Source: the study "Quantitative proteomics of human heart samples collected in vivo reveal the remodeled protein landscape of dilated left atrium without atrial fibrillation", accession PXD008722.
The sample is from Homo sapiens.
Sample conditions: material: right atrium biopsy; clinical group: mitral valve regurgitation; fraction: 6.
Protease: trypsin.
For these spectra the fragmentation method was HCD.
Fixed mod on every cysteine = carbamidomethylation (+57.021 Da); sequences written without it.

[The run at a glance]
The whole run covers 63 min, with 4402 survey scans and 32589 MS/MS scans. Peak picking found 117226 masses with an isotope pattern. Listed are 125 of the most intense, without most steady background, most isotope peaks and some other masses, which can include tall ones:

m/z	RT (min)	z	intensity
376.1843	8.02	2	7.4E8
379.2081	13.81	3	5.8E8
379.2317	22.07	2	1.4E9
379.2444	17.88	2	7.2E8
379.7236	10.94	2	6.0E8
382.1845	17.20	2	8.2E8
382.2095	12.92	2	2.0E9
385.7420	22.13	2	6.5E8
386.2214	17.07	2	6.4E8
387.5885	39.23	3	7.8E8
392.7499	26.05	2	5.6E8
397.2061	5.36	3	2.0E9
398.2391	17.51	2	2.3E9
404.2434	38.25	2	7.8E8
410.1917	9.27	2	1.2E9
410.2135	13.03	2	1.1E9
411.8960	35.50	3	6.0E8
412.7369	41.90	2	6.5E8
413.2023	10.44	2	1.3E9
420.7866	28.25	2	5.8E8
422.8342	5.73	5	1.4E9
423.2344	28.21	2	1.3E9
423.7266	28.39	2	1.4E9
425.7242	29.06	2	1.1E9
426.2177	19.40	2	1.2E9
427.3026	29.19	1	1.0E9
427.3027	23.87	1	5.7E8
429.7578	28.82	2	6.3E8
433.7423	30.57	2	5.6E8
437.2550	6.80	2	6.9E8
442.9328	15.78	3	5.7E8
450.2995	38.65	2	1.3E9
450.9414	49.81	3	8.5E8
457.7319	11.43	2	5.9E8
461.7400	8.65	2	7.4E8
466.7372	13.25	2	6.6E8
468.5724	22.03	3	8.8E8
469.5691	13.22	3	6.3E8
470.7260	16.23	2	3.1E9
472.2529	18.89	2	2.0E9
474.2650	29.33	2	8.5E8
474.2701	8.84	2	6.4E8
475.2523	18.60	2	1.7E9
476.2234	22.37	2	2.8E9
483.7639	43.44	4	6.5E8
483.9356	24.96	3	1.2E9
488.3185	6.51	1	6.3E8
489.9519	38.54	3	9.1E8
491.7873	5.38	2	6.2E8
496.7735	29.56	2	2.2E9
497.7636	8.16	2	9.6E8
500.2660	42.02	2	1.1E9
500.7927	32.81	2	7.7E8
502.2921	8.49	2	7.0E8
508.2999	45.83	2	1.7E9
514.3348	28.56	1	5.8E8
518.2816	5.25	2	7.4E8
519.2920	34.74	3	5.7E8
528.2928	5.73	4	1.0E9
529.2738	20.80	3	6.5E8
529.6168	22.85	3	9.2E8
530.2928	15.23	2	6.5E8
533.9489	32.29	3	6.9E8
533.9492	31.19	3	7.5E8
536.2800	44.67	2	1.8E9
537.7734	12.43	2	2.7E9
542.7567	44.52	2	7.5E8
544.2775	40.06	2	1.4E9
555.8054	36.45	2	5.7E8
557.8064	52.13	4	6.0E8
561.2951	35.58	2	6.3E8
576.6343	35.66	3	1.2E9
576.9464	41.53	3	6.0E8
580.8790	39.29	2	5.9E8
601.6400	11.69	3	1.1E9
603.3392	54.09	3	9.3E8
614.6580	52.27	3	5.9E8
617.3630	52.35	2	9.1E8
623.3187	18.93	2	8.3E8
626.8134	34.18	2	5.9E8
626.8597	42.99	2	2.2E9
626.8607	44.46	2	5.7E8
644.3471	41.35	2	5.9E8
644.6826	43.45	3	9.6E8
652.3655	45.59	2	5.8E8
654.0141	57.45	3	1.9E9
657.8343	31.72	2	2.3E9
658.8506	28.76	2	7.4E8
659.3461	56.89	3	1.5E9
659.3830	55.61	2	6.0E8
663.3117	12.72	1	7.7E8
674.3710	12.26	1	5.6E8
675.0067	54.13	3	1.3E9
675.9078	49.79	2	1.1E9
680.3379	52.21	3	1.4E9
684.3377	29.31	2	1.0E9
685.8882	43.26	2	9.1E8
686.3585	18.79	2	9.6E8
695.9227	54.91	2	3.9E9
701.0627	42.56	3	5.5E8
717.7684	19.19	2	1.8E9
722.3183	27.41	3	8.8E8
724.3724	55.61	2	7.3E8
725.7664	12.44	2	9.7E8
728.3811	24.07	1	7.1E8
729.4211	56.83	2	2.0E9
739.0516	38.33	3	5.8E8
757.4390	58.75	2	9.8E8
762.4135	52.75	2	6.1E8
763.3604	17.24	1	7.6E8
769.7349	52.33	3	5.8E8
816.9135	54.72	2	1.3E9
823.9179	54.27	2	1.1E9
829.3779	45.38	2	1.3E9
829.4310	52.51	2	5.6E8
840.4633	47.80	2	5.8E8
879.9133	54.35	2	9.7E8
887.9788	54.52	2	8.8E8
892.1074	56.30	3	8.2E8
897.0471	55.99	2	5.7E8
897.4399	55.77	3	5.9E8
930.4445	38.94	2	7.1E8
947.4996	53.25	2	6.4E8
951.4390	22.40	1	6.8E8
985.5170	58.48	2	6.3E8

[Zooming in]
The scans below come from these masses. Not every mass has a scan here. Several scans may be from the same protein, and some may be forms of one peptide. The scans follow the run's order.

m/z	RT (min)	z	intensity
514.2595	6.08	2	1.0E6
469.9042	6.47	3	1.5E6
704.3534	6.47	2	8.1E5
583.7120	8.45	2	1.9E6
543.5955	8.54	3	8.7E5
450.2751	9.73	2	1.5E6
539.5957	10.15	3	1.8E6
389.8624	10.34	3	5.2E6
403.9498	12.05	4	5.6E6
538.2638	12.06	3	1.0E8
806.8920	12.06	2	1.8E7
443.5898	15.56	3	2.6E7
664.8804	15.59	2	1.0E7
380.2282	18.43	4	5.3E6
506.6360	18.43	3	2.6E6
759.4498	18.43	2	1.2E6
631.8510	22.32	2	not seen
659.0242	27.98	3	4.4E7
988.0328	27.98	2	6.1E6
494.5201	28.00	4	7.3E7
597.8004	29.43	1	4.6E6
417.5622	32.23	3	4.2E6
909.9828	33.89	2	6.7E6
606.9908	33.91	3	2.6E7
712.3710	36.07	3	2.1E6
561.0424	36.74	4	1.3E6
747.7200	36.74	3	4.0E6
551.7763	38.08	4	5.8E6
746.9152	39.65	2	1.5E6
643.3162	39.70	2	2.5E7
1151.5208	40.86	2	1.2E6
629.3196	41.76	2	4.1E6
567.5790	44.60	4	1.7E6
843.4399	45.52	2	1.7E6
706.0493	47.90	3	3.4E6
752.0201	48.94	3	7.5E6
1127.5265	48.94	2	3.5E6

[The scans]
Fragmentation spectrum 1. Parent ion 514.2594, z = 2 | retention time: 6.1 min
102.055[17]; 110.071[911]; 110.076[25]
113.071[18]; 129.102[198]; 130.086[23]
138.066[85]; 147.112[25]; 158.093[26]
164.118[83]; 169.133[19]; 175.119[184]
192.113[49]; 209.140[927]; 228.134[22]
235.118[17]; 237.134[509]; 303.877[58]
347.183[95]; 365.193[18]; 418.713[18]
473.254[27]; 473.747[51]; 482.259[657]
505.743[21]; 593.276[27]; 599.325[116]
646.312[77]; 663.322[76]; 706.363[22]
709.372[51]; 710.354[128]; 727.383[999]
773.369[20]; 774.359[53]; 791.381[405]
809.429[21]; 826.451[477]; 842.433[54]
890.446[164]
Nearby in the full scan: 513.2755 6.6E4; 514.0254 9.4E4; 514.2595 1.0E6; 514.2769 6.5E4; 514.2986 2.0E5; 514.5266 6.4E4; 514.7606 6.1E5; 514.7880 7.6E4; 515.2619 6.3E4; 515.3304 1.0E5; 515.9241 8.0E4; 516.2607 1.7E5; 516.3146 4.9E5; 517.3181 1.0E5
Likeliest peptide: HVQNNLM[+15.9949]R
How sure: high, 99%
Not ruled out: none
Protein: Conserved oligomeric Golgi complex subunit 4 (COG4, Q9H9E3)
Assigned peaks:
- 110.07: imm H
- 158.09: y1-NH3
- 175.12: y1
- 209.14: a2
- 228.13: VQ internal
- 237.13: b2
- 347.18: b3-H2O
- 365.19: b3
- 482.26: prec-CH4SO(2+)
- 505.74: prec-NH3(2+)
- 593.28: b5
- 599.33: y5-CH4SO
- 663.32: y5
- 706.36: b6
- 727.38: y6-CH4SO
- 774.36: y6-NH3
- 791.38: y6
- 826.45: y7-CH4SO
- 890.45: y7

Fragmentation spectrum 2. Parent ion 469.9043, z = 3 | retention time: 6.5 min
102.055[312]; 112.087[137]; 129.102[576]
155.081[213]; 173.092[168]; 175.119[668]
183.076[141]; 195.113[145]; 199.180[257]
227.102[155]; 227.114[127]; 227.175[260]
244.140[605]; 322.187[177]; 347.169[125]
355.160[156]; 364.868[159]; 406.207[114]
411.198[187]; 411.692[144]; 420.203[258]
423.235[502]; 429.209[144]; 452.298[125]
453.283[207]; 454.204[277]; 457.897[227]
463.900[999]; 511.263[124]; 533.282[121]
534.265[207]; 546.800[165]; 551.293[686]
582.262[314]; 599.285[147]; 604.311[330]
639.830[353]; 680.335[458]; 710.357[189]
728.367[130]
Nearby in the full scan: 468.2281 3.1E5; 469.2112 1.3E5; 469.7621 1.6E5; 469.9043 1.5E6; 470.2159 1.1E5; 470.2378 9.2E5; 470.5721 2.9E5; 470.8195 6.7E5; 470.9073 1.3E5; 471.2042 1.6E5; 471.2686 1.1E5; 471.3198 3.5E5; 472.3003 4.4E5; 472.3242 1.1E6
Likeliest peptide: EADRQKEQTFR
How sure: high, 99%
Not ruled out: none
Protein: 2-hydroxyacyl-CoA lyase 2 (ILVBL, A1L0T0)
Assigned peaks:
- 102.06: a1
- 112.09: imm R-NH3
- 173.09: a2
- 175.12: y1
- 183.08: b2-H2O
- 322.19: y2
- 364.87: y8(3+)
- 406.21: y3-NH3
- 420.20: b7-H2O(2+)
- 423.24: y3
- 429.21: b7(2+)
- 454.20: b4-H2O
- 463.90: prec-H2O(3+)
- 533.28: y4-H2O
- 534.27: y4-NH3
- 546.80: y8(2+)
- 551.29: y4
- 582.26: b5-H2O
- 604.31: y9(2+)
- 639.83: y10(2+)
- 680.34: y5
- 710.36: b6-H2O
- 728.37: b6

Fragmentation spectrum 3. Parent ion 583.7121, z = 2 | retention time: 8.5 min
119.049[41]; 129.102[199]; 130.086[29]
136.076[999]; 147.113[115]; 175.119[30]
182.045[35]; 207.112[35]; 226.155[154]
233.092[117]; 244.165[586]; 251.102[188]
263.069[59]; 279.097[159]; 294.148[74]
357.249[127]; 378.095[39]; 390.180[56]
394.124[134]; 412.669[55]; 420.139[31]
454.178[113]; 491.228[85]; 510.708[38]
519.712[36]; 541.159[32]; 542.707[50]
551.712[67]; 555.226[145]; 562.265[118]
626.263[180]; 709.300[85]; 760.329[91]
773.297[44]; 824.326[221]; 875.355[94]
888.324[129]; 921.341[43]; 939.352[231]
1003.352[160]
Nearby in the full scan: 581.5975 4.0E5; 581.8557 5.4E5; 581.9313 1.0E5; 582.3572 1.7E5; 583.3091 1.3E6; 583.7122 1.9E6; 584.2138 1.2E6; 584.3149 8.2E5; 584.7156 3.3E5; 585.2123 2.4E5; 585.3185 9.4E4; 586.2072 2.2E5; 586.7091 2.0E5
Likeliest peptide: YDDM[+15.9949]ATCM[+15.9949]K
How sure: high, 99%
Not ruled out: none
Protein: 14-3-3 protein theta (YWHAQ, P27348)
Assigned peaks:
- 129.10: y1-H2O
- 130.09: y1-NH3
- 136.08: imm Y
- 147.11: y1
- 251.10: a2
- 263.07: DM[+15.9949] internal
- 279.10: b2
- 294.15: y2
- 378.10: DDM[+15.9949] internal
- 390.18: y3-CH4SO
- 394.12: b3
- 454.18: y3
- 491.23: y4-CH4SO
- 541.16: b4
- 551.71: prec-CH4SO(2+)
- 555.23: y4
- 562.27: y5-CH4SO
- 626.26: y5
- 709.30: y6-CH4SO
- 773.30: y6
- 824.33: y7-CH4SO
- 888.32: y7
- 939.35: y8-CH4SO
- 1003.35: y8

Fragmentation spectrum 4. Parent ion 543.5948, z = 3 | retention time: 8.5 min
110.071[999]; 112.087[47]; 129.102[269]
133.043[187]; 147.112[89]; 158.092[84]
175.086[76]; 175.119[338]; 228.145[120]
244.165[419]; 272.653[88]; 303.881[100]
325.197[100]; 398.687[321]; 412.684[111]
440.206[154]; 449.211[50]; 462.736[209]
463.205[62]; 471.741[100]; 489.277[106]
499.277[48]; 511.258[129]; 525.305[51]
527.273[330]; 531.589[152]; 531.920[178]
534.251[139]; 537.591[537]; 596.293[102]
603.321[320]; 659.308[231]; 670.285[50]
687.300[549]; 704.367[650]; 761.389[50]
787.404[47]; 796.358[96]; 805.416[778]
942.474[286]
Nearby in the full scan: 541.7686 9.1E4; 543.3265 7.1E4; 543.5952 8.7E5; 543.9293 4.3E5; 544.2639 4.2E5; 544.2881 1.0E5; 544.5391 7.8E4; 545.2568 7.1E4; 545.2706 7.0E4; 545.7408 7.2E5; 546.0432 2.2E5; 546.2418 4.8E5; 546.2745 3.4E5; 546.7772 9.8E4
Likeliest peptide: RAPW[+15.9949]CHTTNSQVR
How sure: medium, 75%
Not ruled out: none
Protein: Plasminogen (PLG, P00747), if the peptide is right
Assigned peaks:
- 110.07: imm H
- 112.09: imm R-NH3
- 133.04: imm C(cam)
- 158.09: y1-NH3
- 175.12: y1
- 228.15: b2
- 325.20: b3
- 412.68: b6(2+)
- 462.74: y8-H2O(2+)
- 463.21: b7(2+)
- 471.74: y8(2+)
- 489.28: y4
- 499.28: a4
- 527.27: b4
- 537.59: prec-H2O(3+)
- 603.32: y5
- 659.31: a5
- 687.30: b5
- 704.37: y6
- 787.40: y7-H2O
- 805.42: y7
- 942.47: y8

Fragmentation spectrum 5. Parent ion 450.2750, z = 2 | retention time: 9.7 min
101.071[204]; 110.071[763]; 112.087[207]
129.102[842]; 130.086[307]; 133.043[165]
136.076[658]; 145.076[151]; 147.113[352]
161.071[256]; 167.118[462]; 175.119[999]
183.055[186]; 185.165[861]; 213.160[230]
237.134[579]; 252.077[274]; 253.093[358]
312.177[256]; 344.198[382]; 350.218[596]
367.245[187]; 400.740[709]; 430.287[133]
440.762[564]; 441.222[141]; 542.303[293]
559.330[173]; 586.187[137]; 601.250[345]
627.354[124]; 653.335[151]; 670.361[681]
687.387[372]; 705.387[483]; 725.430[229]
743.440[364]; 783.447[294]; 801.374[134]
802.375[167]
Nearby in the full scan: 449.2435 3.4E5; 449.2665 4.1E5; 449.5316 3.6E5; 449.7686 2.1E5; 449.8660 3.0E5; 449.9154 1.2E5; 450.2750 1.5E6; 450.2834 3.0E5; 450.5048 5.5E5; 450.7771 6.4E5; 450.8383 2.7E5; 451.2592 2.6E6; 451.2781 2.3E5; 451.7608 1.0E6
Likeliest peptide: VLQEVRR
How sure: high, 99%
Not ruled out: none
Protein: Thiol S-methyltransferase TMT1B (TMT1B, Q6UX53)
Assigned peaks:
- 101.07: imm Q
- 112.09: imm R-NH3
- 175.12: y1
- 185.17: a2
- 213.16: b2
- 344.20: y5(2+)
- 400.74: y6(2+)
- 430.29: y3
- 542.30: y4-NH3
- 559.33: y4
- 670.36: y5-NH3
- 687.39: y5
- 725.43: b6
- 783.45: y6-NH3

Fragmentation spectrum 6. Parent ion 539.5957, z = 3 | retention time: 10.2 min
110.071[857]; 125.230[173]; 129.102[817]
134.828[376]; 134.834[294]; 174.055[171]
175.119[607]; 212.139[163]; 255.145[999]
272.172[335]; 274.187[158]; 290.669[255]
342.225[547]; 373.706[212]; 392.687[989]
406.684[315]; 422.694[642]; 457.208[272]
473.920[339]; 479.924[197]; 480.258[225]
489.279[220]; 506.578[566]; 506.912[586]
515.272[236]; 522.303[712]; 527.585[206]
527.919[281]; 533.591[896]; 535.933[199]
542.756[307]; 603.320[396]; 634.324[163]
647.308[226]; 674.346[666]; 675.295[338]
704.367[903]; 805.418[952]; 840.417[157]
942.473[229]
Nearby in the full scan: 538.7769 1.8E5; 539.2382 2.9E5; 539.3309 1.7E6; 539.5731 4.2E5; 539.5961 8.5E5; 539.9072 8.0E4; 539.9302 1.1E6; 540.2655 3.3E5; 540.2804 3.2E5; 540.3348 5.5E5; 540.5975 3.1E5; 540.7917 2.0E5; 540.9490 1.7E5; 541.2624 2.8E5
Likeliest peptide: RAPW[+3.9949]CHTTNSQVR
How sure: fairly high, 85%
Not ruled out: none
Protein: Plasminogen (PLG, P00747)
Assigned peaks:
- 110.07: imm H
- 175.12: y1
- 274.19: y2
- 406.68: b6(2+)
- 457.21: b7(2+)
- 489.28: y4
- 515.27: b4
- 533.59: prec-H2O(3+)
- 542.76: y9-H2O(2+)
- 603.32: y5
- 704.37: y6
- 805.42: y7
- 942.47: y8

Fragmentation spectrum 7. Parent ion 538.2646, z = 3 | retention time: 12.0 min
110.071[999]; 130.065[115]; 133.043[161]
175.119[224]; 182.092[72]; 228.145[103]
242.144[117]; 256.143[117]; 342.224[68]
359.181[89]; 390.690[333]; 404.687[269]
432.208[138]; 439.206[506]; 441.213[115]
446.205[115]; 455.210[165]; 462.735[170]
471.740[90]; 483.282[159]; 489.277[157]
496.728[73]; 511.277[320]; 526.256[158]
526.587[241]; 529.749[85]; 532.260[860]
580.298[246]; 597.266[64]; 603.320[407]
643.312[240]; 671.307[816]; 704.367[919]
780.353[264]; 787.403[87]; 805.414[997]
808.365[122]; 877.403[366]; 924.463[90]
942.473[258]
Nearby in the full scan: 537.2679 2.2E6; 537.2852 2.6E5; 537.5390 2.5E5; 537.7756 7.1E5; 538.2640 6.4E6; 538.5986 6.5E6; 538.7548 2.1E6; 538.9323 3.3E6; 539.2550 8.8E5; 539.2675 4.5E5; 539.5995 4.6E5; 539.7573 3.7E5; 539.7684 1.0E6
Compared with scan 6, this peptide measures about 3.99 Da lighter. Recurring here: that scan's y1, y4, y5, y6, y7 and y8. Shifted by that mass, divided by the ion's charge: that scan's b4 to 511.28, b6(2+) to 404.69, b7(2+) to 455.21.
Likeliest peptide: RAPWCHTTNSQVR
How sure: high, 99%
Not ruled out: none
Protein: Plasminogen (PLG, P00747)
Assigned peaks:
- 110.07: imm H
- 133.04: imm C(cam)
- 175.12: y1
- 228.15: b2
- 256.14: b4(2+)
- 404.69: b6(2+)
- 446.21: b7-H2O(2+)
- 455.21: b7(2+)
- 462.74: y8-H2O(2+)
- 471.74: y8(2+)
- 483.28: a4
- 489.28: y4
- 496.73: b8-H2O(2+)
- 511.28: b4
- 532.26: prec-H2O(3+)
- 597.27: b10-H2O(2+)
- 603.32: y5
- 643.31: a5
- 671.31: b5
- 704.37: y6
- 787.40: y7-H2O
- 805.41: y7
- 808.37: b6
- 924.46: y8-H2O
- 942.47: y8

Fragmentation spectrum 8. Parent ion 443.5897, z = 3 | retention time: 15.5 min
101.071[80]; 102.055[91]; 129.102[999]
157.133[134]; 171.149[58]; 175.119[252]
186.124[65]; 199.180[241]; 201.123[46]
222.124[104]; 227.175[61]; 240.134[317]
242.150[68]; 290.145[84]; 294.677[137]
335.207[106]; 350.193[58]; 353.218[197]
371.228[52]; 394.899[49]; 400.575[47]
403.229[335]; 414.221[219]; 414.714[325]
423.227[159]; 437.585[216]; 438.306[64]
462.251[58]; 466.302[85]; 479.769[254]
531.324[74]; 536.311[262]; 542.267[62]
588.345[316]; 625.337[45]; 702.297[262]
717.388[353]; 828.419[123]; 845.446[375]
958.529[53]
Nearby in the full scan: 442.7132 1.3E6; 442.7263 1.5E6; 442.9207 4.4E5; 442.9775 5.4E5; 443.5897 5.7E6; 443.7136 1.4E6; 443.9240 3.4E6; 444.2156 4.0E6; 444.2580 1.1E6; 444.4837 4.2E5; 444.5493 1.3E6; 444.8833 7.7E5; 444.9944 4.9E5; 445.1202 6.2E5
Likeliest peptide: EKLIQEGKLDR
How sure: high, 99%
Not ruled out: none
Protein: NADH dehydrogenase [ubiquinone] 1 beta subcomplex subunit 4 (NDUFB4, O95168)
Assigned peaks:
- 101.07: imm Q
- 102.06: a1
- 175.12: y1
- 186.12: GK internal
- 199.18: LI-CO internal
- 227.18: LI internal
- 240.13: b2-H2O
- 242.15: IQ internal
- 290.15: y2
- 294.68: y5(2+)
- 350.19: y6-H2O(2+)
- 353.22: b3-H2O
- 371.23: b3
- 400.58: y10(3+)
- 403.23: y3
- 414.22: y7-H2O(2+)
- 414.71: y7-NH3(2+)
- 423.23: y7(2+)
- 437.59: prec-H2O(3+)
- 466.30: b4-H2O
- 479.77: y8(2+)
- 531.32: y4
- 536.31: y9(2+)
- 588.35: y5
- 717.39: y6
- 828.42: y7-NH3
- 845.45: y7
- 958.53: y8

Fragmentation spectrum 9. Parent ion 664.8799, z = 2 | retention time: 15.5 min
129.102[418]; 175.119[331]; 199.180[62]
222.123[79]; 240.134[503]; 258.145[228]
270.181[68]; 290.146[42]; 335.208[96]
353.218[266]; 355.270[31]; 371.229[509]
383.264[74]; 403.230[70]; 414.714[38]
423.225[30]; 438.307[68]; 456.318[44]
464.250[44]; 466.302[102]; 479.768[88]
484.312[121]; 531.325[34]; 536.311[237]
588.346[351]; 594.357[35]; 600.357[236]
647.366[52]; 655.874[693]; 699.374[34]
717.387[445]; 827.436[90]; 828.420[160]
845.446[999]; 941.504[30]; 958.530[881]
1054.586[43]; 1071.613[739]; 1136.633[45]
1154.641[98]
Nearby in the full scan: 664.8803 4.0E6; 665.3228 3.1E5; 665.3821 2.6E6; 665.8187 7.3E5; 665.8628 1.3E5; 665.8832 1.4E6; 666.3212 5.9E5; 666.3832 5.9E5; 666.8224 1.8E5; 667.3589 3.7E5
Same neutral mass as scan 8, in a different charge state and at about the same time. Recurring here: that scan's y4, y5, y6, y7, y7(2+), y8, y8(2+) and y9(2+).
Likeliest peptide: EKLIQEGKLDR
How sure: high, 99%
Not ruled out: none
Protein: NADH dehydrogenase [ubiquinone] 1 beta subcomplex subunit 4 (NDUFB4, O95168)
Assigned peaks:
- 175.12: y1
- 240.13: b2-H2O
- 258.15: b2
- 290.15: y2
- 353.22: b3-H2O
- 355.27: KLI internal
- 371.23: b3
- 403.23: y3
- 414.71: y7-NH3(2+)
- 423.23: y7(2+)
- 456.32: a4
- 466.30: b4-H2O
- 479.77: y8(2+)
- 484.31: b4
- 531.33: y4
- 536.31: y9(2+)
- 588.35: y5
- 594.36: b5-H2O
- 600.36: y10(2+)
- 655.87: prec-H2O(2+)
- 699.37: y6-H2O
- 717.39: y6
- 827.44: y7-H2O
- 828.42: y7-NH3
- 845.45: y7
- 941.50: y8-NH3
- 958.53: y8
- 1054.59: y9-NH3
- 1071.61: y9
- 1136.63: b10-H2O
- 1154.64: b10

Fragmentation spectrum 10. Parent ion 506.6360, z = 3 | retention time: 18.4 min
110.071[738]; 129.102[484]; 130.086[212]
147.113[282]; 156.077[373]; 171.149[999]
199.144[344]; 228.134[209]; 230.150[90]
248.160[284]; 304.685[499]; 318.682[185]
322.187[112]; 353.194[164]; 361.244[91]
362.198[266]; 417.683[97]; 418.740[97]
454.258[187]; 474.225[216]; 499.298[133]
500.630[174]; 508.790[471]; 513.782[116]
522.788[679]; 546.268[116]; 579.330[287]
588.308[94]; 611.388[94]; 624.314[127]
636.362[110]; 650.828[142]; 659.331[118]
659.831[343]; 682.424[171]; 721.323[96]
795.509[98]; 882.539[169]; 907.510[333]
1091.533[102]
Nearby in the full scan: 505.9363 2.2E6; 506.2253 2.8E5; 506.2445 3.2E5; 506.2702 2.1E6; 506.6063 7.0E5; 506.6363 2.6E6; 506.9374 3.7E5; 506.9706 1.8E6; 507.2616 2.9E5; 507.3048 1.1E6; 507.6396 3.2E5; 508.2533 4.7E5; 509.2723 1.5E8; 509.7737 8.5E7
Likeliest peptide: IRQTHSLAHLLTK
How sure: high, 99%
Not ruled out: none
Protein: Cardiotrophin-1 (CTF1, Q16619)
Assigned peaks:
- 110.07: imm H
- 129.10: y1-H2O
- 130.09: y1-NH3
- 147.11: y1
- 230.15: y2-H2O
- 248.16: y2
- 318.68: b5(2+)
- 322.19: LAH internal
- 353.19: b6-H2O(2+)
- 361.24: y3
- 362.20: b6(2+)
- 418.74: b7(2+)
- 454.26: b8(2+)
- 499.30: b4
- 500.63: prec-H2O(3+)
- 513.78: b9-H2O(2+)
- 522.79: b9(2+)
- 579.33: b10(2+)
- 611.39: y5
- 636.36: b5
- 682.42: y6
- 795.51: y7
- 882.54: y8
- 907.51: b8

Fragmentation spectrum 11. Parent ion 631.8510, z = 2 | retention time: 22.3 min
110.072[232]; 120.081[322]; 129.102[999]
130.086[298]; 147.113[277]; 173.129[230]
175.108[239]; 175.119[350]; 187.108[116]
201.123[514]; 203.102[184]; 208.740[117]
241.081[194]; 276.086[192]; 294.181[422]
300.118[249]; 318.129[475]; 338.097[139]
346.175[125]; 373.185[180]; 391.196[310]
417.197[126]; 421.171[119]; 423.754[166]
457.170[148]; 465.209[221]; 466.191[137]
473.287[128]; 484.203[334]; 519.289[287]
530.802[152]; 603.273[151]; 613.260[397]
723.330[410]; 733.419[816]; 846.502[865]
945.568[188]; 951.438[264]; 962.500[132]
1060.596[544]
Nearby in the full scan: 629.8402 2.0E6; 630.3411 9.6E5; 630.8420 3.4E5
Likeliest peptide: TTDVLTIKTDR
How sure: high, 99%
Not ruled out: none
Protein: Small ribosomal subunit protein mS35 (MRPS35, P82673)
Assigned peaks:
- 175.11: a2
- 175.12: y1
- 203.10: b2
- 300.12: b3-H2O
- 318.13: b3
- 373.19: y3-H2O
- 391.20: y3
- 417.20: b4
- 423.75: y7(2+)
- 473.29: y8(2+)
- 519.29: y4
- 530.80: y9(2+)
- 733.42: y6
- 846.50: y7
- 945.57: y8
- 1060.60: y9

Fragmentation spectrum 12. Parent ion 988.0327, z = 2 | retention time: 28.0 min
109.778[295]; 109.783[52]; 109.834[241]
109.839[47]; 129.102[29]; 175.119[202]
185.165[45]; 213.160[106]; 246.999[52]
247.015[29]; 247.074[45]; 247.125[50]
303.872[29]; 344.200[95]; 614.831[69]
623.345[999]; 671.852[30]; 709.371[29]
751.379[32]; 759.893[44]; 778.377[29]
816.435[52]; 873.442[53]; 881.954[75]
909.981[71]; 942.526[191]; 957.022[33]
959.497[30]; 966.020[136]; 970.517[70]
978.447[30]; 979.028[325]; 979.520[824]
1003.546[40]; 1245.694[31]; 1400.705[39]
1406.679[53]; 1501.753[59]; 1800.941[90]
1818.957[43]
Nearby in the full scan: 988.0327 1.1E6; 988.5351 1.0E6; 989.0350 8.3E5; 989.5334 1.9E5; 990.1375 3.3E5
Likeliest peptide: VIMITGDNKGTAVAICRR
How sure: fairly high, 90%
Not ruled out: none
Protein: Sarcoplasmic/endoplasmic reticulum calcium ATPase 2 (ATP2A2, P16615)
Assigned peaks:
- 175.12: y1
- 185.17: a2
- 213.16: b2
- 344.20: b3
- 614.83: y11-NH3(2+)
- 623.35: y11(2+)
- 671.85: y12-H2O(2+)
- 709.37: y13(2+)
- 751.38: y14-NH3(2+)
- 759.89: y14(2+)
- 816.44: y15(2+)
- 873.44: y16-NH3(2+)
- 881.95: y16(2+)
- 979.03: prec-H2O(2+)
- 979.52: prec-NH3(2+)
- 1003.55: y9
- 1245.69: y11
- 1400.71: y13-NH3
- 1501.75: y14-NH3
- 1800.94: b17

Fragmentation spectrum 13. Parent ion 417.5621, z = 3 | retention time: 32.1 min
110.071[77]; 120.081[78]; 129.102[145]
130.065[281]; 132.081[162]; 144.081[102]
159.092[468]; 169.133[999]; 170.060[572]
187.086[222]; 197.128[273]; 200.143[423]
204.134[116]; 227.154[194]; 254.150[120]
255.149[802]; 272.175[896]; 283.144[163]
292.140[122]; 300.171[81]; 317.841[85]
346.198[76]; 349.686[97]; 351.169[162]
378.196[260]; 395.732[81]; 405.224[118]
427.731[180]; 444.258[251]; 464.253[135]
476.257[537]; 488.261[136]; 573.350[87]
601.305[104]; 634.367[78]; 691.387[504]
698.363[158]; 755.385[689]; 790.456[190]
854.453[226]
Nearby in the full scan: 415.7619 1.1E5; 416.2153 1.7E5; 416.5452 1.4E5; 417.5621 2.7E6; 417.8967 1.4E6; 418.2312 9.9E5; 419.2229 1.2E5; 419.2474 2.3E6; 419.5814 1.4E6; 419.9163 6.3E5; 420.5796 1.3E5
Likeliest peptide: WLPVGPHIM[+15.9949]GK
How sure: high, 99%
Not ruled out: none
Protein: Thiol S-methyltransferase TMT1B (TMT1B, Q6UX53)
Assigned peaks:
- 110.07: imm H
- 129.10: y1-H2O
- 159.09: imm W
- 169.13: PV-CO internal
- 197.13: PV internal
- 204.13: y2
- 254.15: PVG internal
- 272.18: a2
- 292.14: GPH internal
- 300.17: b2
- 317.84: y9(3+)
- 346.20: y7-CH4SO(2+)
- 349.69: y6(2+)
- 351.17: y3
- 378.20: y7(2+)
- 395.73: y8-CH4SO(2+)
- 405.22: GPHI internal
- 427.73: y8(2+)
- 444.26: y9-CH4SO(2+)
- 464.25: y4
- 476.26: y9(2+)
- 488.26: PVGPH internal
- 634.37: y6-CH4SO
- 691.39: y7-CH4SO
- 698.36: y6
- 755.39: y7
- 790.46: y8-CH4SO
- 854.45: y8

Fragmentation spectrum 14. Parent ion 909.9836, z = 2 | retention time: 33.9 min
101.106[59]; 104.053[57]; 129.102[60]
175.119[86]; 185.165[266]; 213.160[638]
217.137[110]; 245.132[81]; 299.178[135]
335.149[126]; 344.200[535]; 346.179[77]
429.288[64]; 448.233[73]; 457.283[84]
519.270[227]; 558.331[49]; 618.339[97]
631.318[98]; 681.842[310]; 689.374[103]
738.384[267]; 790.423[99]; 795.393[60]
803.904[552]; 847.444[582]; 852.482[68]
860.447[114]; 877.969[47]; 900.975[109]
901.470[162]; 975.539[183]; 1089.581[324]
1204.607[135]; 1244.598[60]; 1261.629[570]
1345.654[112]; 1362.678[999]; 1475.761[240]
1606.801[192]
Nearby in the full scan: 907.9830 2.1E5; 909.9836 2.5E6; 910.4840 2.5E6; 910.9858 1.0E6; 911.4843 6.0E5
Relative to scan 12, this peptide measures about 156.10 Da lighter. The peaks in common include that scan's b2, b3 and y1. Shifted by that mass, divided by the ion's charge: scan 12's y9 to 847.44 (y8 here), y11 to 1089.58 (y10 here), y13(2+) to 631.32 (y12(2+) here), y14(2+) to 681.84 (y13(2+) here), y15(2+) to 738.38 (y14(2+) here).
Likeliest peptide: VIMITGDNKGTAVAICR
How sure: high, 99%
Not ruled out: none
Protein: Sarcoplasmic/endoplasmic reticulum calcium ATPase 2 (ATP2A2, P16615)
Assigned peaks:
- 101.11: imm K
- 104.05: imm M
- 175.12: y1
- 185.17: a2
- 213.16: b2
- 217.14: IM-CO internal
- 245.13: IM internal
- 335.15: y2
- 344.20: b3
- 346.18: MIT internal
- 429.29: a4
- 448.23: y3
- 457.28: b4
- 519.27: y4
- 558.33: b5
- 618.34: y5
- 631.32: y12(2+)
- 681.84: y13(2+)
- 689.37: y6
- 738.38: y14(2+)
- 790.42: y7
- 795.39: y15-NH3(2+)
- 803.90: y15(2+)
- 847.44: y8
- 860.45: y16(2+)
- 900.98: prec-H2O(2+)
- 901.47: prec-NH3(2+)
- 975.54: y9
- 1089.58: y10
- 1204.61: y11
- 1244.60: y12-NH3
- 1261.63: y12
- 1345.65: y13-NH3
- 1362.68: y13
- 1475.76: y14
- 1606.80: y15

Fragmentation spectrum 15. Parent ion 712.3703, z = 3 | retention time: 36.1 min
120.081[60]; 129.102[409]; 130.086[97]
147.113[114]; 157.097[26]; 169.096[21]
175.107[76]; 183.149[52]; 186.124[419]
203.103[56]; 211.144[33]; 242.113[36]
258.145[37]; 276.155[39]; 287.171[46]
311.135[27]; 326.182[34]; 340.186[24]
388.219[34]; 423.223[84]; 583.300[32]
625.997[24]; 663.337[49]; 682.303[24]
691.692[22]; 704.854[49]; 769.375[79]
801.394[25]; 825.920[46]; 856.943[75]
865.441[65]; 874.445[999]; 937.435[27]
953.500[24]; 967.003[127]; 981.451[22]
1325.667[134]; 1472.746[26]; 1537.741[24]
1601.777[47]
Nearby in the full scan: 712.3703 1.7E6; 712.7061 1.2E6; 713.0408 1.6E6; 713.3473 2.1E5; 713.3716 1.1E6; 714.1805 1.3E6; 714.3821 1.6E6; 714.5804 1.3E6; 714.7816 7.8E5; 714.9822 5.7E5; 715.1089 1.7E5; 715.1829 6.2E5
Likeliest peptide: TTGKPIEASIRGELSGDFEK
How sure: high, 99%
Not ruled out: none
Protein: Annexin A6 (ANXA6, P08133)
Assigned peaks:
- 120.08: imm F
- 129.10: y1-H2O
- 130.09: y1-NH3
- 147.11: y1
- 175.11: a2
- 183.15: PI-CO internal
- 186.12: GK internal
- 203.10: b2
- 211.14: PI internal
- 242.11: b3-H2O
- 258.15: y2-H2O
- 276.16: y2
- 287.17: TGK internal
- 340.19: PIE internal
- 388.22: b4
- 423.22: y3
- 626.00: y17(3+)
- 682.30: y6
- 704.85: y13(2+)
- 769.38: y14(2+)
- 825.92: y15(2+)
- 856.94: b17(2+)
- 865.44: y16-H2O(2+)
- 874.45: y16(2+)
- 967.00: y18(2+)
- 981.45: y9
- 1537.74: y14

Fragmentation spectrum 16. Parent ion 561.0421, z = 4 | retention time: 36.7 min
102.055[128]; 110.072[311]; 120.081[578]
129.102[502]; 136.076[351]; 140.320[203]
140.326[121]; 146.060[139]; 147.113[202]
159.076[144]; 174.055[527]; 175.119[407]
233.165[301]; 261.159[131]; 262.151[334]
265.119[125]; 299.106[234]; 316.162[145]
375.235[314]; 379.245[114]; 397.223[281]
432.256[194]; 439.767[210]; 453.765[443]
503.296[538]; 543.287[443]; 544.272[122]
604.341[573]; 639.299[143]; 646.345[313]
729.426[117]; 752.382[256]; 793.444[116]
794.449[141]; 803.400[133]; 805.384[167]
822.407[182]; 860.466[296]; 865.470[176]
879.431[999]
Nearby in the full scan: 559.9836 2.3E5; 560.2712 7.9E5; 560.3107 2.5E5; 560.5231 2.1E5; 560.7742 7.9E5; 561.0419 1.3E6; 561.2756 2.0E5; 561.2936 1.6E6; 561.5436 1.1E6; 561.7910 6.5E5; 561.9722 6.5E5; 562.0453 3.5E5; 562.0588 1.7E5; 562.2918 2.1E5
Likeliest peptide: HKIPVM[+15.9949]ALVGNDAGW[+31.9898]TQISR
How sure: fairly high, 85%
Not ruled out: none
Protein: 2-hydroxyacyl-CoA lyase 2 (ILVBL, A1L0T0)
Assigned peaks:
- 110.07: imm H
- 175.12: y1
- 262.15: y2
- 375.24: y3
- 379.25: b3
- 397.22: b7(2+)
- 453.77: b8(2+)
- 503.30: y4
- 604.34: y5
- 646.35: b12(2+)
- 793.44: b7
- 805.38: y6-NH3
- 822.41: y6
- 879.43: y7

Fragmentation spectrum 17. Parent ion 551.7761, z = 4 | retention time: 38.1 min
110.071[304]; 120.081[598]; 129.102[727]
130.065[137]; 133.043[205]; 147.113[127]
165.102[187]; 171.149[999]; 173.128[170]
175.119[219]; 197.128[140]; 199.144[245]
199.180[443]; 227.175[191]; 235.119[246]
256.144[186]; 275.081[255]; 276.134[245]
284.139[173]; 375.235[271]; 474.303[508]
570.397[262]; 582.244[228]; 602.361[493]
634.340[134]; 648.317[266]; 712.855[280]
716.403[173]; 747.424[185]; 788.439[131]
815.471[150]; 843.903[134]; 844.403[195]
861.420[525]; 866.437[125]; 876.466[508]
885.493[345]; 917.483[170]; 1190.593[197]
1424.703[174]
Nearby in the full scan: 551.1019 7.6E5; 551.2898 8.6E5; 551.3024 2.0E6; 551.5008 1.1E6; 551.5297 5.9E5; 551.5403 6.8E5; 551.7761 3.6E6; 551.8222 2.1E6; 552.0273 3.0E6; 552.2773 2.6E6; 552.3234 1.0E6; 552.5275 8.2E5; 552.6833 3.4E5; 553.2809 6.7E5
Likeliest peptide: VVGGCVAHPHSW[+31.9898]PWQVSLR
How sure: fairly high, 85%
Not ruled out: none
Protein: Plasminogen (PLG, P00747)
Assigned peaks:
- 110.07: imm H
- 133.04: imm C(cam)
- 171.15: a2
- 175.12: y1
- 199.14: b2
- 275.08: GGC internal
- 375.24: y3
- 474.30: y4
- 602.36: y5
- 712.86: y11(2+)
- 788.44: y6
- 866.44: y14(2+)
- 885.49: y7
- 1190.59: y9
- 1424.70: y11

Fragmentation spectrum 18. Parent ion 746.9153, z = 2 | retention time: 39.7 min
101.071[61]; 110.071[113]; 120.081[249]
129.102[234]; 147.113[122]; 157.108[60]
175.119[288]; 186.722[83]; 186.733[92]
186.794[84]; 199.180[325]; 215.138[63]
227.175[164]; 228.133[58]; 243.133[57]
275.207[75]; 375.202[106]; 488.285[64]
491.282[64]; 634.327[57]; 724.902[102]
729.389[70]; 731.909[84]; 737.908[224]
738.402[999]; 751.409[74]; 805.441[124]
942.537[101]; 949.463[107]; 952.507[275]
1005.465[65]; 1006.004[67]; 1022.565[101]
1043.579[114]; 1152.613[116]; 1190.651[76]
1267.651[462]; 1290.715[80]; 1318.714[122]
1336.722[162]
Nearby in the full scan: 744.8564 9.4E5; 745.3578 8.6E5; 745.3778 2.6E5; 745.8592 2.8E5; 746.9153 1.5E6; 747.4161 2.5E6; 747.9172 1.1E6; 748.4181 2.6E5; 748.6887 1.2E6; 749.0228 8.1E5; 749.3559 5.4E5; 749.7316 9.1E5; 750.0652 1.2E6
Likeliest peptide: RSNLSLASLTFQR
How sure: high, 99%
Not ruled out: none
Protein: Myc target protein 1 (MYCT1, Q8N699)
Assigned peaks:
- 101.07: imm Q
- 120.08: imm F
- 157.11: y1-H2O
- 175.12: y1
- 215.14: LT internal
- 228.13: NL internal
- 737.91: prec-H2O(2+)
- 738.40: prec-NH3(2+)
- 751.41: y6
- 942.54: b9
- 1022.57: y9
- 1043.58: b10
- 1190.65: b11
- 1290.72: a12
- 1318.71: b12
- 1336.72: y12

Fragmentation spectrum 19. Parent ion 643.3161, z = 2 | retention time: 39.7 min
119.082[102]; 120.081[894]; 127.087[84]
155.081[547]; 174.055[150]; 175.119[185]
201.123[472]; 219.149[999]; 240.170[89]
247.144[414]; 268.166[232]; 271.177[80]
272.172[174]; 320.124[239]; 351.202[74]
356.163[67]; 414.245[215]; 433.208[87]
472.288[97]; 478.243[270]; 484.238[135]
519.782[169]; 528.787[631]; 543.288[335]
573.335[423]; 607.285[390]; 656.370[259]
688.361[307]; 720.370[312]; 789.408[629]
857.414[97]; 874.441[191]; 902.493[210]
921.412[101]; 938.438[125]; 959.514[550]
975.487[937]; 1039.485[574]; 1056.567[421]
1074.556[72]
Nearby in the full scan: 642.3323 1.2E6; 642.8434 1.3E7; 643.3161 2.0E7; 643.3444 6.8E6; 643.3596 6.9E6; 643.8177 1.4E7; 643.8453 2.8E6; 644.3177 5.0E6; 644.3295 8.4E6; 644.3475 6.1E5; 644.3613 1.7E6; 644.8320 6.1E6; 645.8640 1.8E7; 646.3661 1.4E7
Likeliest peptide: FVTW[+31.9898]IEGVM[+15.9949]R
How sure: fairly high, 90%
Not ruled out: none
Protein: Plasminogen (PLG, P00747)
Assigned peaks:
- 120.08: imm F
- 175.12: y1
- 219.15: a2
- 247.14: b2
- 414.25: y4-CH4SO
- 433.21: TW[+31.9898]I internal
- 478.24: y4
- 543.29: y5-CH4SO
- 607.29: y5
- 656.37: y6-CH4SO
- 720.37: y6
- 874.44: y7-CH4SO
- 921.41: y7-NH3
- 938.44: y7
- 975.49: y8-CH4SO
- 1039.49: y8
- 1074.56: y9-CH4SO

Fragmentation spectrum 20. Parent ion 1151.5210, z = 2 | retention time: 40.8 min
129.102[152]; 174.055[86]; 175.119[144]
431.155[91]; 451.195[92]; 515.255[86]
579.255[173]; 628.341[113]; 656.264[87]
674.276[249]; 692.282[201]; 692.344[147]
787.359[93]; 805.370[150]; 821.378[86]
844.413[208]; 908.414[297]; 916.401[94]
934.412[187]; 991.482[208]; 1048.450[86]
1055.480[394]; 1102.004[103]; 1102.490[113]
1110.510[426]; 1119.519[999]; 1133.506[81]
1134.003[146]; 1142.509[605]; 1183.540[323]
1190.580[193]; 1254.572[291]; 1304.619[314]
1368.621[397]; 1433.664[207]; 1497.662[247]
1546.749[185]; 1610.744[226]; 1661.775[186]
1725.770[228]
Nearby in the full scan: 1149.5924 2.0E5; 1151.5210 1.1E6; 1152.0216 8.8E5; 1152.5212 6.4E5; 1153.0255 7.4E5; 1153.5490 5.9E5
Likeliest peptide: ETW[+31.9898]KDLENAQFSEIQM[+15.9949]ER
How sure: fairly high, 85%
Not ruled out: none
Protein: Thiol S-methyltransferase TMT1B (TMT1B, Q6UX53)
Assigned peaks:
- 175.12: y1
- 431.16: b3-H2O
- 451.20: y3
- 515.26: y4-CH4SO
- 579.26: y4
- 628.34: y5-CH4SO
- 674.28: b5-H2O
- 692.28: b5
- 692.34: y5
- 787.36: b6-H2O
- 805.37: b6
- 821.38: y6
- 844.41: y7-CH4SO
- 908.41: y7
- 916.40: b7-H2O
- 934.41: b7
- 991.48: y8-CH4SO
- 1048.45: b8
- 1055.48: y8
- 1119.52: prec-CH4SO(2+)
- 1142.51: prec-H2O(2+)
- 1183.54: y9
- 1190.58: y10-CH4SO
- 1254.57: y10
- 1304.62: y11-CH4SO
- 1368.62: y11
- 1433.66: y12-CH4SO
- 1497.66: y12
- 1546.75: y13-CH4SO
- 1610.74: y13
- 1661.78: y14-CH4SO
- 1725.77: y14

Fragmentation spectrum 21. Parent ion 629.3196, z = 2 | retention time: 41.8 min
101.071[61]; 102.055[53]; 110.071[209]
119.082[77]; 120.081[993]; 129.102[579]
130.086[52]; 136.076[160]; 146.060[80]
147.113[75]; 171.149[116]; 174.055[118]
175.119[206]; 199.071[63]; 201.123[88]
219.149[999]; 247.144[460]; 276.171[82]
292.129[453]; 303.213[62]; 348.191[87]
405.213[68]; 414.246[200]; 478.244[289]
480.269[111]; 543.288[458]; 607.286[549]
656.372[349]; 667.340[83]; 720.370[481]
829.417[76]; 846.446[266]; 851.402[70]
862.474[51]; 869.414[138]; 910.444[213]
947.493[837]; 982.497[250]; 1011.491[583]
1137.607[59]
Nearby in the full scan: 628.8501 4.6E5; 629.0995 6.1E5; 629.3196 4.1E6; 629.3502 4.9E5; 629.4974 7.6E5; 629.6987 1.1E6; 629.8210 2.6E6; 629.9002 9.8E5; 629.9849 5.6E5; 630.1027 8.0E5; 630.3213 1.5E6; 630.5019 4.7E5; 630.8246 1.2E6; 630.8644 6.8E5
Against scan 19, this peptide measures about 27.99 Da lighter. Recurring here: scan 19's b2, y1, y4, y5 and y6. Shifted by that mass: scan 19's y7 to 910.44, y8 to 1011.49.
Likeliest peptide: FVTW[+3.9949]IEGVM[+15.9949]R
How sure: fairly high, 90%
Not ruled out: none
Protein: Plasminogen (PLG, P00747)
Assigned peaks:
- 102.06: imm E
- 120.08: imm F
- 175.12: y1
- 201.12: VT internal
- 219.15: a2
- 247.14: b2
- 292.13: TW[+3.9949] internal
- 348.19: b3
- 405.21: TW[+3.9949]I internal
- 414.25: y4-CH4SO
- 478.24: y4
- 543.29: y5-CH4SO
- 607.29: y5
- 656.37: y6-CH4SO
- 720.37: y6
- 846.45: y7-CH4SO
- 910.44: y7
- 947.49: y8-CH4SO
- 1011.49: y8

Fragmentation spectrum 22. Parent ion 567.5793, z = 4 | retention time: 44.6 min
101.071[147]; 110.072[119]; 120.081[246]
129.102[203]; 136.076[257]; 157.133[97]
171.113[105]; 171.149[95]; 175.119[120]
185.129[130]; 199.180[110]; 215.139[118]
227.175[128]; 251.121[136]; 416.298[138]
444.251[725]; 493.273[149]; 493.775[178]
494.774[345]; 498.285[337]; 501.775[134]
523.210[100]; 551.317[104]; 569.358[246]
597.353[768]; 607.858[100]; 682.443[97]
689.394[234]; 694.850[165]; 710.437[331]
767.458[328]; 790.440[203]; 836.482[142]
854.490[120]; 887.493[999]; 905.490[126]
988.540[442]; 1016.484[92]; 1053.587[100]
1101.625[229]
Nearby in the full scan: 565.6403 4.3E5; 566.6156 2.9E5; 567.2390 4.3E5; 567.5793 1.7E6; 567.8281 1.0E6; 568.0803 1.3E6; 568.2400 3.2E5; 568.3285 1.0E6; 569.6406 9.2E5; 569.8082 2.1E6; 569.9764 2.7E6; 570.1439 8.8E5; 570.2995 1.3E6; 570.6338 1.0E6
Likeliest peptide: RPLMVLGSQALLTPTSADKLR
How sure: high, 99%
Not ruled out: none
Protein: 2-hydroxyacyl-CoA lyase 2 (ILVBL, A1L0T0)
Assigned peaks:
- 101.07: imm Q
- 157.13: AL-CO internal
- 171.11: LG internal
- 175.12: y1
- 185.13: AL internal
- 199.18: LL-CO internal
- 215.14: LT internal
- 227.18: LL internal
- 416.30: y3
- 444.25: y8(2+)
- 494.77: y9(2+)
- 498.29: b4
- 551.32: y10(2+)
- 569.36: a5
- 597.35: b5
- 607.86: y11(2+)
- 682.44: a6
- 689.39: y6
- 710.44: b6
- 767.46: b7
- 790.44: y7
- 836.48: b8-H2O
- 854.49: b8
- 887.49: y8
- 988.54: y9
- 1053.59: b10
- 1101.63: y10

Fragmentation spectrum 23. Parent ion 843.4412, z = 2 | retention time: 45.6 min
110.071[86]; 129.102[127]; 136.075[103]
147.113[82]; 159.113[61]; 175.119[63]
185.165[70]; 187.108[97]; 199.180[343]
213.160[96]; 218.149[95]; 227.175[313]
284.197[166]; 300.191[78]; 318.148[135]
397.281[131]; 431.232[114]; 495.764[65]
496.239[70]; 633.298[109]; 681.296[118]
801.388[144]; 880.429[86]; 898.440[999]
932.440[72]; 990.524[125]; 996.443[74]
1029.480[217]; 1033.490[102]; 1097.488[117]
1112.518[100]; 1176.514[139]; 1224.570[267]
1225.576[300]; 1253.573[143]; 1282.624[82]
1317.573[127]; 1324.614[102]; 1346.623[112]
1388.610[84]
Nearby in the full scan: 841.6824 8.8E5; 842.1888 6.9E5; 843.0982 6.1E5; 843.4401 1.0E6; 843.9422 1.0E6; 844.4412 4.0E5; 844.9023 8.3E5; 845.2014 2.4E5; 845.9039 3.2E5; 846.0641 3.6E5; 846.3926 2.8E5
Likeliest peptide: LILGLM[+15.9949]MPPAHYDAK
How sure: high, 98%
Not ruled out: none
Protein: Annexin A6 (ANXA6, P08133)
Assigned peaks:
- 110.07: imm H
- 129.10: y1-H2O
- 136.08: imm Y
- 147.11: y1
- 199.18: a2
- 218.15: y2
- 227.18: b2
- 284.20: ILG internal
- 318.15: GLM[+15.9949] internal
- 397.28: b4
- 431.23: LGLM[+15.9949] internal
- 496.24: y4
- 633.30: y5
- 681.30: PPAHYD internal
- 801.39: y7
- 880.43: y8-H2O
- 898.44: y8
- 1029.48: y9
- 1112.52: y10-CH4SO
- 1176.51: y10
- 1282.62: y12-CH4SO
- 1346.62: y12

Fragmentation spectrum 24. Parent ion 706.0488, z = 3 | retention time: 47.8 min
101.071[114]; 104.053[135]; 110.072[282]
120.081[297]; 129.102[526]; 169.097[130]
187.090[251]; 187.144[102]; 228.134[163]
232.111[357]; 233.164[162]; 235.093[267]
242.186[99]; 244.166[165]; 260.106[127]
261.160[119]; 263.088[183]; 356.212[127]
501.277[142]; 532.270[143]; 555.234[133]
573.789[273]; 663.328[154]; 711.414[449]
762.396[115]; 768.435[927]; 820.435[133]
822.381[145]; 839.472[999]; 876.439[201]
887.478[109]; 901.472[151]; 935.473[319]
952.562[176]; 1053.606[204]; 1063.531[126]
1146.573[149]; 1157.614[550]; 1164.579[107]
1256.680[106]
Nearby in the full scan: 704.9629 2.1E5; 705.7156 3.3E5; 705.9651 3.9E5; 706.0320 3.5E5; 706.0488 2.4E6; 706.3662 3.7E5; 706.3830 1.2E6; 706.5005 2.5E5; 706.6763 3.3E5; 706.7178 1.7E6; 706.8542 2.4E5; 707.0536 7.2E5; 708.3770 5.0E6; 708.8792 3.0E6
Likeliest peptide: CVSAHPGLLQTLAGPLQTPR
How sure: high, 99%
Not ruled out: none
Protein: Uncharacterized serine/threonine-protein kinase SBK3 (SBK3, P0C264)
Assigned peaks:
- 101.07: imm Q
- 110.07: imm H
- 232.11: a2
- 260.11: b2
- 356.21: y6(2+)
- 501.28: y4
- 532.27: b10(2+)
- 555.23: b5
- 573.79: b11-H2O(2+)
- 711.41: y6
- 768.44: y7
- 839.47: y8
- 935.47: b9
- 952.56: y9
- 1053.61: y10
- 1063.53: b10
- 1146.57: b11-H2O
- 1164.58: b11

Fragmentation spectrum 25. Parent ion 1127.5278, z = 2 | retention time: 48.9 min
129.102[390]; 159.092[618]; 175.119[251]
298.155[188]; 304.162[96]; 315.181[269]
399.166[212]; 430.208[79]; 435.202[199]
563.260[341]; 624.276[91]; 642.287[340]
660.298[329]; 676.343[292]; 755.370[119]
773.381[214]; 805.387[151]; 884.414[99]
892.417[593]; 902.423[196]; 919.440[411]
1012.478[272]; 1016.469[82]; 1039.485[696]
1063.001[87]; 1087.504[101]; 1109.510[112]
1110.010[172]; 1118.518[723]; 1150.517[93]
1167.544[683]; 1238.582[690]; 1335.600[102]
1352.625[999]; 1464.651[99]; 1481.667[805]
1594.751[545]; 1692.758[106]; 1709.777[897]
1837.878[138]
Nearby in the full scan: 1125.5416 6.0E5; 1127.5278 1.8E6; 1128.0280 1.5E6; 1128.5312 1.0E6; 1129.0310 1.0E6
Likeliest peptide: ETWKDLENAQFSEIQMER
How sure: high, 99%
Not ruled out: none
Protein: Thiol S-methyltransferase TMT1B (TMT1B, Q6UX53)
Assigned peaks:
- 159.09: imm W
- 175.12: y1
- 304.16: y2
- 315.18: WK internal
- 399.17: b3-H2O
- 430.21: WKD internal
- 435.20: y3
- 563.26: y4
- 642.29: b5-H2O
- 660.30: b5
- 676.34: y5
- 755.37: b6-H2O
- 773.38: b6
- 805.39: y6
- 884.41: b7-H2O
- 892.42: y7
- 902.42: b7
- 919.44: y15(2+)
- 1012.48: y16(2+)
- 1016.47: b8
- 1039.49: y8
- 1063.00: y17(2+)
- 1087.50: b9
- 1118.52: prec-H2O(2+)
- 1150.52: y9-NH3
- 1167.54: y9
- 1238.58: y10
- 1335.60: y11-NH3
- 1352.63: y11
- 1464.65: y12-NH3
- 1481.67: y12
- 1594.75: y13
- 1692.76: y14-NH3
- 1709.78: y14
- 1837.88: y15

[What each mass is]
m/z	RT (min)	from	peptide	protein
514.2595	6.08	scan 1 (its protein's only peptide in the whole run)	HVQNNLM[+15.9949]R	COG4 (rests on one peptide)
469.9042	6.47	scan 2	EADRQKEQTFR	ILVBL
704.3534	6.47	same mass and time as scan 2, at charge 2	EADRQKEQTFR	ILVBL
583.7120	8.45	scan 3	YDDM[+15.9949]ATCM[+15.9949]K	YWHAQ
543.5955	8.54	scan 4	RAPW[+15.9949]CHTTNSQVR (uncertain)	PLG, if the peptide is right
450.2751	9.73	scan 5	VLQEVRR	TMT1B
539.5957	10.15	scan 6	RAPW[+3.9949]CHTTNSQVR	PLG
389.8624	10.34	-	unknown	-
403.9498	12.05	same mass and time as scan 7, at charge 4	RAPWCHTTNSQVR	PLG
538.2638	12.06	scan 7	RAPWCHTTNSQVR	PLG
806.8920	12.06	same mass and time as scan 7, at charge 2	RAPWCHTTNSQVR	PLG
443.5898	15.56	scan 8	EKLIQEGKLDR	NDUFB4
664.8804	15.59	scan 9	EKLIQEGKLDR	NDUFB4
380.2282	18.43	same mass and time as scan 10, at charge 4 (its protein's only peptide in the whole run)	IRQTHSLAHLLTK	CTF1 (rests on one peptide)
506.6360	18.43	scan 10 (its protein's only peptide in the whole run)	IRQTHSLAHLLTK	CTF1 (rests on one peptide)
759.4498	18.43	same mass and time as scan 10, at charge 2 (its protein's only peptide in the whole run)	IRQTHSLAHLLTK	CTF1 (rests on one peptide)
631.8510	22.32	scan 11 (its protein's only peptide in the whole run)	TTDVLTIKTDR	MRPS35 (rests on one peptide)
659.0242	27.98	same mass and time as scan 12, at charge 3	VIMITGDNKGTAVAICRR	ATP2A2
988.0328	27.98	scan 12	VIMITGDNKGTAVAICRR	ATP2A2
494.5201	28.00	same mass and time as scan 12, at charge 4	VIMITGDNKGTAVAICRR	ATP2A2
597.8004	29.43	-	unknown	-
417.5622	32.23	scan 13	WLPVGPHIM[+15.9949]GK	TMT1B
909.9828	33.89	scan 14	VIMITGDNKGTAVAICR	ATP2A2
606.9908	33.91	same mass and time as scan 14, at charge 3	VIMITGDNKGTAVAICR	ATP2A2
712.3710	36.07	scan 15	TTGKPIEASIRGELSGDFEK	ANXA6
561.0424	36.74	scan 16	HKIPVM[+15.9949]ALVGNDAGW[+31.9898]TQISR	ILVBL
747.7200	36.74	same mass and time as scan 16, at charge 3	HKIPVM[+15.9949]ALVGNDAGW[+31.9898]TQISR	ILVBL
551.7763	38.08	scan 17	VVGGCVAHPHSW[+31.9898]PWQVSLR	PLG
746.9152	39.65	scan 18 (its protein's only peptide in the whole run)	RSNLSLASLTFQR	MYCT1 (rests on one peptide)
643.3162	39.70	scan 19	FVTW[+31.9898]IEGVM[+15.9949]R	PLG
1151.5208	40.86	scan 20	ETW[+31.9898]KDLENAQFSEIQM[+15.9949]ER	TMT1B
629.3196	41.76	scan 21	FVTW[+3.9949]IEGVM[+15.9949]R	PLG
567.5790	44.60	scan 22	RPLMVLGSQALLTPTSADKLR	ILVBL
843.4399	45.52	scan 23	LILGLM[+15.9949]MPPAHYDAK	ANXA6
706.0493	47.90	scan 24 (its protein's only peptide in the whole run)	CVSAHPGLLQTLAGPLQTPR	SBK3 (rests on one peptide)
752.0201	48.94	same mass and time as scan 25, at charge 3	ETWKDLENAQFSEIQMER	TMT1B
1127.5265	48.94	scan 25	ETWKDLENAQFSEIQMER	TMT1B

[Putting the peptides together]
- Scans 2, 16 and 22: 3 peptides of 2-hydroxyacyl-CoA lyase 2 (ILVBL, A1L0T0). These scans cover residues 285-305, 424-434 and 537-556 of its 632 residues.
- Scans 5, 13, 20 and 25: 3 peptides of Thiol S-methyltransferase TMT1B (TMT1B, Q6UX53). These scans cover residues 156-162, 207-224 and 231-241 of its 244 residues.
- Scans 6, 7, 17, 19 and 21: 3 peptides of Plasminogen (PLG, P00747). These scans cover residues 331-343, 581-599 and 799-808 of its 810 residues. Scan 4 may belong here too.
- Scans 12 and 14: 2 peptides of Sarcoplasmic/endoplasmic reticulum calcium ATPase 2 (ATP2A2, P16615). These scans cover residues 620-637 of its 1042 residues.
- Scans 15 and 23: 2 peptides of Annexin A6 (ANXA6, P08133). These scans cover residues 221-240 and 428-442 of its 673 residues.